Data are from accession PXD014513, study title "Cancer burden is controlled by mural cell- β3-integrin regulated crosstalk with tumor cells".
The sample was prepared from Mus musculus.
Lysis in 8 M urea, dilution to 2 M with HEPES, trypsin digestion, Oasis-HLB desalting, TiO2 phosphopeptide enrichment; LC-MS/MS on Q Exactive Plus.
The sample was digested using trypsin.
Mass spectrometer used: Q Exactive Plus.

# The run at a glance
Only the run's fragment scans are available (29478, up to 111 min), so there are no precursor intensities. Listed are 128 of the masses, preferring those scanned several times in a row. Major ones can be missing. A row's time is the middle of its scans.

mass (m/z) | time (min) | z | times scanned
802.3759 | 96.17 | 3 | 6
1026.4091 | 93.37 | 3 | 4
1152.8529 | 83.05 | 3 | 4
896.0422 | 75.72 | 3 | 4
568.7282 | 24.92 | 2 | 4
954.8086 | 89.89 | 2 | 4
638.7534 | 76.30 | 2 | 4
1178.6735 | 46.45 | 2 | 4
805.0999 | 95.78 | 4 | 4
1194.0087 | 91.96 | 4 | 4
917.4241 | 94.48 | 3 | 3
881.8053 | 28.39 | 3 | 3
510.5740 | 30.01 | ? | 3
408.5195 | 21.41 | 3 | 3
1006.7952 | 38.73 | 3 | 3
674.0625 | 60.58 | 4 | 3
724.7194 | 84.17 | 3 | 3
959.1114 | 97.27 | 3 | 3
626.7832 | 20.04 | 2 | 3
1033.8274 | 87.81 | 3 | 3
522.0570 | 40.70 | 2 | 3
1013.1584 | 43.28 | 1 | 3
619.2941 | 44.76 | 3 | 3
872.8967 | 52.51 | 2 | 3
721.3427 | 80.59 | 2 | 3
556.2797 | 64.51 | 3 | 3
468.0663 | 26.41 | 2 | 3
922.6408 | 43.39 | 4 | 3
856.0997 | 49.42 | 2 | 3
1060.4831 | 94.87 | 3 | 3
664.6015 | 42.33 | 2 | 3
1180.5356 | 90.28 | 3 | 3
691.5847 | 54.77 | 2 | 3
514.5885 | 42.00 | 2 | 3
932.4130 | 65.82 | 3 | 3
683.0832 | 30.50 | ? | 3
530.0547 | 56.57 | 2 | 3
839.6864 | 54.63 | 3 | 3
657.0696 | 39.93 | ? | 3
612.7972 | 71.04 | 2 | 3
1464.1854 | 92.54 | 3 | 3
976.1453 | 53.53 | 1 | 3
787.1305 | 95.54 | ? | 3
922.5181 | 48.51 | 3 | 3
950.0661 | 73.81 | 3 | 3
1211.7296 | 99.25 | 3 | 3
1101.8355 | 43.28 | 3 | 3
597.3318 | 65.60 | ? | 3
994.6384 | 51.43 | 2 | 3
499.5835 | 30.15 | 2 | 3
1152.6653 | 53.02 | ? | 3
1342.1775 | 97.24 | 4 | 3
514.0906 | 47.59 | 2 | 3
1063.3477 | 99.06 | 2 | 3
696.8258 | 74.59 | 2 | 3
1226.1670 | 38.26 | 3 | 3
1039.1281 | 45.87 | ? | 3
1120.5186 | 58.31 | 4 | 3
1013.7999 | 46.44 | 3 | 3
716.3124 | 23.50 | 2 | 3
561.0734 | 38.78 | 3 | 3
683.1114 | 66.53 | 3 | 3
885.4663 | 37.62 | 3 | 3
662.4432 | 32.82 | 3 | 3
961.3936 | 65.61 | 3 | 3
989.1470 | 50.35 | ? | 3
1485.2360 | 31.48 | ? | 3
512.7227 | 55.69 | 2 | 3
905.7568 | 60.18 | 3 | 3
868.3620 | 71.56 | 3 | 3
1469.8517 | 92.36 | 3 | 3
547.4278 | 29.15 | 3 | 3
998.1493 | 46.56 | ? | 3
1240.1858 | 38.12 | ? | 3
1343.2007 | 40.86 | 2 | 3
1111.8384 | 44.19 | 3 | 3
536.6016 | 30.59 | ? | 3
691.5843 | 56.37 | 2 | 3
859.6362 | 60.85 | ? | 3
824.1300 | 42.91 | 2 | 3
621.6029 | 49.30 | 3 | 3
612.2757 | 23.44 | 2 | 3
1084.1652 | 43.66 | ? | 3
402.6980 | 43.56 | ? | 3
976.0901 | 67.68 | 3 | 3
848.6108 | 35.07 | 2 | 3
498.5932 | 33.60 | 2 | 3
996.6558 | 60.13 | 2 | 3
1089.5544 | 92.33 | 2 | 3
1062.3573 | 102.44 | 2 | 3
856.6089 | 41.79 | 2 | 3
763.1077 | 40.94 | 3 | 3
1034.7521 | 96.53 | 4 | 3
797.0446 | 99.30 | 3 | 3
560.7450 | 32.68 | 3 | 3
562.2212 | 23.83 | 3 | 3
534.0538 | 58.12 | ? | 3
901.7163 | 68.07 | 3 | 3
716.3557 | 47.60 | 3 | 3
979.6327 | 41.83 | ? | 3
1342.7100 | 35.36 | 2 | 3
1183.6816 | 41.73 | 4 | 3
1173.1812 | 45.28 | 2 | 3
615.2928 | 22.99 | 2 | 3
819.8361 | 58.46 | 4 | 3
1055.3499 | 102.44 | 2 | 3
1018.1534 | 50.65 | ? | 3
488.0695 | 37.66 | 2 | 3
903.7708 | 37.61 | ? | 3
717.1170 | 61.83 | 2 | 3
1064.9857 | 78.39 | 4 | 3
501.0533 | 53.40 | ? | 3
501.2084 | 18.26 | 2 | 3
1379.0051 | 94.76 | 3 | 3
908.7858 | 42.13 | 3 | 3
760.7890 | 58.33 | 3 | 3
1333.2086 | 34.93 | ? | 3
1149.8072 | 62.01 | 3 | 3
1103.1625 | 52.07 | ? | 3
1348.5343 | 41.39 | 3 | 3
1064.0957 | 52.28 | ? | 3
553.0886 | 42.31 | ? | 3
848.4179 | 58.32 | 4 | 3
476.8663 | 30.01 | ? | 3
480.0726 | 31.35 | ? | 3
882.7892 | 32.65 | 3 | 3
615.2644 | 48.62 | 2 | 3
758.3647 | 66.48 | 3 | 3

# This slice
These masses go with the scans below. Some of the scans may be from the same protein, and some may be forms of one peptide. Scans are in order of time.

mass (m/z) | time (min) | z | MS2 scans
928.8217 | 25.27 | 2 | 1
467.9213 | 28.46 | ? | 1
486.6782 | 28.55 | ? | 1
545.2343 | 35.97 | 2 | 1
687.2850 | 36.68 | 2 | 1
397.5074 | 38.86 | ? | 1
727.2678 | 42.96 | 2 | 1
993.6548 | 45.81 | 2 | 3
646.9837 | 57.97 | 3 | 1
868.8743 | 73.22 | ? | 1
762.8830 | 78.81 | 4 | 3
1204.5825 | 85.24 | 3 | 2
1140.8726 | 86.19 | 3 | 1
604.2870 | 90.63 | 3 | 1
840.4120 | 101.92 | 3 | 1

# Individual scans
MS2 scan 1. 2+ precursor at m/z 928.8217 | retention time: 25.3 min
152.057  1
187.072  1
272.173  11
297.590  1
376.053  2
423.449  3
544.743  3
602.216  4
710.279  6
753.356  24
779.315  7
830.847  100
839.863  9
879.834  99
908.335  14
Ranked matches:
#1 GEEQEHS[Phospho]EPEEGS[Phospho]PR (prob. 90%)
From: G patch domain-containing protein 8 (Gpatch8, A2A6A1)
Fragment annotation:
* 272.173 = y2+
* 187.072 = b2+
* 710.279 = b6+
* 753.356 = y7-H3PO4+
* 908.335 = b8-H3PO4+
* 879.834 = p-H3PO4++

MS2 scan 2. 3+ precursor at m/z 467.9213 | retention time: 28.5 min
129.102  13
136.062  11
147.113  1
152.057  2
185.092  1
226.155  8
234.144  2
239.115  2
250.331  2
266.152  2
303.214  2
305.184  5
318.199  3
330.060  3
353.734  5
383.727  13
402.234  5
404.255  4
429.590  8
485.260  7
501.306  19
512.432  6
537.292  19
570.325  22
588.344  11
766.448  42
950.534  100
Ranked matches:
#1 KPKPSPVS[Phospho]PVASK (prob. 99%)
From: E3 ubiquitin-protein ligase RNF213 (Rnf213, E9Q555)
Fragment annotation:
* 147.113 = y1+
* 234.144 = y2+
* 305.184 = y3+
* 404.255 = y4+
* 501.306 = y5+
* 226.155 = b2+
* 318.199 = b6++
* 129.102 = y1-H2O+
* 570.325 = y6-H3PO4+
* 766.448 = y8-H3PO4+
* 383.727 = y8-H3PO4++
* 950.534 = y10-H3PO4+
* 588.344 = y12-H3PO4++
* 185.092 = int(PS)

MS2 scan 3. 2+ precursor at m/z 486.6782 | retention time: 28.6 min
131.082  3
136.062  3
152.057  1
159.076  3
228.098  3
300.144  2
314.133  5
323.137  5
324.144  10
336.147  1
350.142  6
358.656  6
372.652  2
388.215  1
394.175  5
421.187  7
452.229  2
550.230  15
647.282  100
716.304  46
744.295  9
Ranked matches:
#1 SAS[Phospho]PERMD (prob. 99%)
From: Serine/arginine-rich splicing factor 7 (Srsf7, Q8BL97)
Fragment annotation:
* 421.187 = y3+
* 550.230 = y4+
* 647.282 = y5+
* 324.144 = y5++
* 159.076 = b2+
* 716.304 = y6-H3PO4+
* 358.656 = y6-H3PO4++
* 394.175 = y7-H3PO4++
* 228.098 = b3-H3PO4+
* 131.082 = a2+

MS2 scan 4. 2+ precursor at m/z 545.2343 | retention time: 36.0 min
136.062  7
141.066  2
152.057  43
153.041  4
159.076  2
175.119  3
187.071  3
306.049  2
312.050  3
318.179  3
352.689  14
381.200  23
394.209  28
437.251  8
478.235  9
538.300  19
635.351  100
Ranked matches:
#1 ADTS[Phospho]PTYVR (prob. 95%)
From: Zinc finger protein 219 (Znf219, Q6IQX8)
Fragment annotation:
* 175.119 = y1+
* 437.251 = y3+
* 538.300 = y4+
* 635.351 = y5+
* 318.179 = y5++
* 187.071 = b2+
* 352.689 = y6-H3PO4++
* 159.076 = a2+

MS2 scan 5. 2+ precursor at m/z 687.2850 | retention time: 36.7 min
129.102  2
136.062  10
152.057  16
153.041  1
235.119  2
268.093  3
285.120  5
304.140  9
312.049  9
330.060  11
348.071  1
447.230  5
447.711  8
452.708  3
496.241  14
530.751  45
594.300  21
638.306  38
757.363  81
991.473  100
Ranked matches:
#1 SQS[Phospho]PHYFQSGR (prob. 95%)
From: G patch domain-containing protein 8 (Gpatch8, A2A6A1)
Fragment annotation:
* 447.230 = y4+
* 594.300 = y5+
* 757.363 = y6+
* 447.711 = y7++
* 991.473 = y8+
* 496.241 = y8++
* 530.751 = y9-H3PO4++
* 285.120 = b3-H3PO4+
* 235.119 = int(PH)

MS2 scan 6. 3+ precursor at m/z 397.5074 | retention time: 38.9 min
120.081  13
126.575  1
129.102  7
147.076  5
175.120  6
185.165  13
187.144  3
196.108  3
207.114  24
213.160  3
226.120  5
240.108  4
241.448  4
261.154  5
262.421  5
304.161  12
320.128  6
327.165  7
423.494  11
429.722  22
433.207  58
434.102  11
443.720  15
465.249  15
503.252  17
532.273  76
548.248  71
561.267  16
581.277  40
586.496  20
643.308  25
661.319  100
Ranked matches:
#1 SFS[Phospho]KEVEER (prob. 98%)
From: Eukaryotic translation initiation factor 4 gamma 1 (Eif4g1, Q6NZJ6)
Fragment annotation:
* 175.120 = y1+
* 304.161 = y2+
* 433.207 = y3+
* 532.273 = y4+
* 661.319 = y5+
* 643.308 = y5-H2O+
* 429.722 = y7-H3PO4++
* 503.252 = y8-H3PO4++
* 561.267 = b5-H3PO4+
* 207.114 = a2+
* 120.081 = F immonium

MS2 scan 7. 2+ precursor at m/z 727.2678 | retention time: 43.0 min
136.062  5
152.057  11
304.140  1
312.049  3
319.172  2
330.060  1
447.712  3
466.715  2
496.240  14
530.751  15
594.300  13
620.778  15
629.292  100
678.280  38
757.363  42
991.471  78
Against scan 5, the neutral mass is about 79.97 Da heavier. Recurring here: scan 5's y5+, y6+, y7++, y8+ and y8++.
Ranked matches:
#1 S[Phospho]QS[Phospho]PHYFQSGR (prob. 99%)
From: G patch domain-containing protein 8 (Gpatch8, A2A6A1)
Fragment annotation:
* 319.172 = y3+
* 594.300 = y5+
* 757.363 = y6+
* 447.712 = y7++
* 991.471 = y8+
* 496.240 = y8++
* 530.751 = y9-H3PO4++
* 678.280 = p-H3PO4++

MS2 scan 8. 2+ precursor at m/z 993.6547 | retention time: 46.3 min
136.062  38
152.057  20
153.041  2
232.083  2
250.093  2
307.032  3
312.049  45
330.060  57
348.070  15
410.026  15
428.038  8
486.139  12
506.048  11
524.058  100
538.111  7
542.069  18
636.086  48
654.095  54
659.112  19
Ranked matches: no peptide assigned

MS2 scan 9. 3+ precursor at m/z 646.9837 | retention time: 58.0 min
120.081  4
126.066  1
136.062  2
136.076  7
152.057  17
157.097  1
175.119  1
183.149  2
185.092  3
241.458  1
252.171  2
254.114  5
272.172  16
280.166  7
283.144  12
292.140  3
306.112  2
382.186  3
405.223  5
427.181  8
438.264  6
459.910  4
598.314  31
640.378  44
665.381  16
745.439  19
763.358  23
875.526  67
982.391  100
Ranked matches:
#1 SPS[Phospho]PLPGHIPIPARS[Phospho]PR (prob. 85%)
#2 S[Phospho]PSPLPGHIPIPARS[Phospho]PR (prob. 10%)
From: non-specific serine/threonine protein kinase (Mast3, A0A1D5RM97)
Fragment annotation under the best match:
* 175.119 = y1+
* 272.172 = y2+
* 763.358 = y6+
* 382.186 = y6++
* 185.092 = b2+
* 427.181 = b8++
* 665.381 = y6-H3PO4+
* 875.526 = y8-H3PO4+
* 438.264 = y8-H3PO4++
* 640.378 = y12-H3PO4++
* 745.439 = y14-H3PO4++
* 254.114 = b3-H3PO4+
* 157.097 = a2+
* 292.140 = int(PGH)
* 405.223 = int(LPGH)

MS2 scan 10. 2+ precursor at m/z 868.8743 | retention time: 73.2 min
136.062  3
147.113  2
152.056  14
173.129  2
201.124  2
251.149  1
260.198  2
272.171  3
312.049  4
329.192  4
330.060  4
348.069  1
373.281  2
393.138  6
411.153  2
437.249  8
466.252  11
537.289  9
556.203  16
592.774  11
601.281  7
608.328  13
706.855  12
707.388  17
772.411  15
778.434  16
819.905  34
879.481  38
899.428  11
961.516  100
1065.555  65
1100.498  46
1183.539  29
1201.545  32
Ranked matches:
#1 [Acetyl]-S[Phospho]DPSYWTAVAAPGHR (prob. 98%)
From: non-specific serine/threonine protein kinase (Mast3, A0A1D5RM97)
Fragment annotation:
* 466.252 = y4+
* 537.289 = y5+
* 608.328 = y6+
* 707.388 = y7+
* 778.434 = y8+
* 879.481 = y9+
* 1065.555 = y10+
* 706.855 = y13++
* 411.153 = b4-H3PO4+

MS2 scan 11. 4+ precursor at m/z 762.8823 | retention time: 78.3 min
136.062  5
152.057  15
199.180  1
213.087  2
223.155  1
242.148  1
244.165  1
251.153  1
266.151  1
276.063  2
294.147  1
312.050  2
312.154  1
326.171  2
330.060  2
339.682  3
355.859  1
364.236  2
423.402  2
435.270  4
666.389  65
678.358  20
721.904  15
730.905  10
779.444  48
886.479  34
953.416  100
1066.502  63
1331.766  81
Ranked matches:
#1 HILANEC[Carbamidomethyl]DLLES[Phospho]IEPDIVKPHLTSPK (prob. 90%)
From: Ras-related protein Rab-38 (Rab38, Q8QZZ8)
Fragment annotation:
* 244.165 = y2+
* 779.444 = y7+
* 1331.766 = y12+
* 666.389 = y12++
* 730.905 = y13++
* 251.153 = b2+
* 364.236 = b3+
* 435.270 = b4+
* 678.358 = b6+
* 339.682 = b6++
* 953.416 = b8+
* 1066.502 = b9+
* 721.904 = y13-H2O++
* 886.479 = y16-H3PO4++
* 266.151 = b5-H2O++
* 223.155 = a2+
* 213.087 = int(PD)
* 276.063 = int(C[Carbamidomethyl]D)
* 326.171 = int(PDI)

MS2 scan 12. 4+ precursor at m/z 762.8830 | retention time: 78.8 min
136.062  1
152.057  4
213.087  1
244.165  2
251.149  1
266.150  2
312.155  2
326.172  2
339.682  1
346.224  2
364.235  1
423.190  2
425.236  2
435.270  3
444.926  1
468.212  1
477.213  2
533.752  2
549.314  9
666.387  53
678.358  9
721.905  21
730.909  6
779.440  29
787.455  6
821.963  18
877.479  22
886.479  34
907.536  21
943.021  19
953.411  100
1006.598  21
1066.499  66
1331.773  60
Same precursor as scan 11. Recurring here: scan 11's b6++, b8+, b9+, y2+, y7+, y12+, y12++ and y13++.
Ranked matches:
#1 HILANEC[Carbamidomethyl]DLLES[Phospho]IEPDIVKPHLTSPK (prob. 99%)
From: Ras-related protein Rab-38 (Rab38, Q8QZZ8)
Fragment annotation:
* 244.165 = y2+
* 779.440 = y7+
* 907.536 = y8+
* 1006.598 = y9+
* 1331.773 = y12+
* 666.387 = y12++
* 730.909 = y13++
* 787.455 = y14++
* 251.149 = b2+
* 364.235 = b3+
* 435.270 = b4+
* 549.314 = b5+
* 678.358 = b6+
* 339.682 = b6++
* 953.411 = b8+
* 477.213 = b8++
* 1066.499 = b9+
* 533.752 = b9++
* 721.905 = y13-H2O++
* 821.963 = y15-H3PO4++
* 886.479 = y16-H3PO4++
* 943.021 = y17-H3PO4++
* 346.224 = b3-H2O+
* 213.087 = int(PD)
* 326.172 = int(PDI)
* 425.236 = int(PDIV)

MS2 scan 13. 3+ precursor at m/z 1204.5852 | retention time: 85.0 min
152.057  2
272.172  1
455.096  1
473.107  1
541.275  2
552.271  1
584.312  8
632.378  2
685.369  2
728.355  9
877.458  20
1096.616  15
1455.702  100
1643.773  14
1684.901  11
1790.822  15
Ranked matches:
#1 S[Phospho]PGLPQPAFPPGQTAPVVFSTPQATQMNTPSQPR (prob. 55%)
#2 something unlisted (prob. 45%)
From: Eukaryotic translation initiation factor 4 gamma 1 (Eif4g1, Q6NZJ6), if the peptide is right
Fragment annotation:
* 272.172 = y2+
* 584.312 = y5+
* 685.369 = y6+
* 1455.702 = y13+
* 728.355 = y13++
* 1643.773 = y15+
* 1790.822 = y16+
* 877.458 = b9-H3PO4+
* 541.275 = int(PQPAF)

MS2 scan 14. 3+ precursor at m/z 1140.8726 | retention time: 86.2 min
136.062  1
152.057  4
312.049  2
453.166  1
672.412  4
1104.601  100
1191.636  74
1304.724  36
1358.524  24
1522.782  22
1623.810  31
Ranked matches:
#1 S[Phospho]PAPMHGGNSSSPAPAASITSMLSPSFTPTSVIR (prob. 30%)
#2 SPAPMHGGNSSS[Phospho]PAPAASITSMLSPSFTPTSVIR (prob. 20%)
#3 SPAPMHGGNSS[Phospho]SPAPAASITSMLSPSFTPTSVIR (prob. 5%)
#4 something unlisted (prob. 45%)
From: Eukaryotic translation initiation factor 4E transporter (Eif4enif1, Q9EST3), if the peptide is right
Fragment annotation under the best match:
* 672.412 = y6+
* 1104.601 = y10+
* 1191.636 = y11+
* 1304.724 = y12+
* 1522.782 = y14+
* 1623.810 = y15+
* 1358.524 = b14+

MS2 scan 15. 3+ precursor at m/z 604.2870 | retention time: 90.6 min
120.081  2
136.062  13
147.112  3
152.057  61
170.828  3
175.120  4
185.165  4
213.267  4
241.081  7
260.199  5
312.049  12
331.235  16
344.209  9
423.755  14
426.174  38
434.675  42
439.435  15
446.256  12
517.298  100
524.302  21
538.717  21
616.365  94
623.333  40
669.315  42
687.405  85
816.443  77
Ranked matches:
#1 DLLDS[Phospho]KENEGLQELK (prob. 90%)
From: Tripartite motif-containing 30C (Trim30c, D3YVI9)
Fragment annotation:
* 147.112 = y1+
* 260.199 = y2+
* 517.298 = y4+
* 687.405 = y6+
* 344.209 = y6++
* 816.443 = y7+
* 669.315 = y11-NH3++

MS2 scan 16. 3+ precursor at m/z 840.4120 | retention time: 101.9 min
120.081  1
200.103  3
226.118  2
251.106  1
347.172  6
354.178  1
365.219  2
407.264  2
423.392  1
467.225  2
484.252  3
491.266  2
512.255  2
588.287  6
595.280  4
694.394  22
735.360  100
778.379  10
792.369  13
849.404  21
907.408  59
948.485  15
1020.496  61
Ranked matches:
#1 IPS[Phospho]PIGFPSGPQQLLGDPFQGMR (prob. 60%)
#2 something unlisted (prob. 40%)
From: Eukaryotic translation initiation factor 4E transporter (Eif4enif1, Q9EST3), if the peptide is right
Fragment annotation:
* 735.360 = y6+
* 907.408 = y8+
* 1020.496 = y9+
* 792.369 = b7+
* 694.394 = b7-H3PO4+
* 226.118 = int(PQ)
* 354.178 = int(PQQ)
* 467.225 = int(PSGPQ)
* 595.280 = int(PSGPQQ)
* 120.081 = F immonium

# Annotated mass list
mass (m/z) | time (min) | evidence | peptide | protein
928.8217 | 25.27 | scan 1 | GEEQEHS[Phospho]EPEEGS[Phospho]PR | Gpatch8
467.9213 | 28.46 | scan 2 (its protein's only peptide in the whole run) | KPKPSPVS[Phospho]PVASK | Rnf213 (rests on one peptide)
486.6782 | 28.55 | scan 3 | SAS[Phospho]PERMD | Srsf7
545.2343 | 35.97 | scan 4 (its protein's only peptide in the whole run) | ADTS[Phospho]PTYVR | Znf219 (rests on one peptide)
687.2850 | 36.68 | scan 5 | SQS[Phospho]PHYFQSGR | Gpatch8
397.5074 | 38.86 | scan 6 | SFS[Phospho]KEVEER | Eif4g1
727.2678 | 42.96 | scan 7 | S[Phospho]QS[Phospho]PHYFQSGR | Gpatch8
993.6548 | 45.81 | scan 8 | unlabelled | -
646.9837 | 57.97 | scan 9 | SPS[Phospho]PLPGHIPIPARS[Phospho]PR (site uncertain) | Mast3
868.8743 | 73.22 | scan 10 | [Acetyl]-S[Phospho]DPSYWTAVAAPGHR | Mast3
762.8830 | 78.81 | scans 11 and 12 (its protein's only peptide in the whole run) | HILANEC[Carbamidomethyl]DLLES[Phospho]IEPDIVKPHLTSPK | Rab38 (rests on one peptide)
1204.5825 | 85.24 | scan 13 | S[Phospho]PGLPQPAFPPGQTAPVVFSTPQATQMNTPSQPR (uncertain) | Eif4g1, if the peptide is right
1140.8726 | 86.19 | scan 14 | S[Phospho]PAPMHGGNSSSPAPAASITSMLSPSFTPTSVIR (only a guess) | Eif4enif1, if the peptide is right
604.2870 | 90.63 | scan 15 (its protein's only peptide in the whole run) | DLLDS[Phospho]KENEGLQELK | Trim30c (rests on one peptide)
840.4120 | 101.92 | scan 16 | IPS[Phospho]PIGFPSGPQQLLGDPFQGMR (uncertain) | Eif4enif1, if the peptide is right

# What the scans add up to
- Scans 1, 5 and 7: 2 peptides of G patch domain-containing protein 8 (Gpatch8, A2A6A1). These scans cover residues 1037-1047 and 1173-1187 of its 1505 residues.
- Scans 9 and 10: 2 peptides of non-specific serine/threonine protein kinase (Mast3, A0A1D5RM97). These scans cover residues 2-16 and 1199-1215 of its 1305 residues.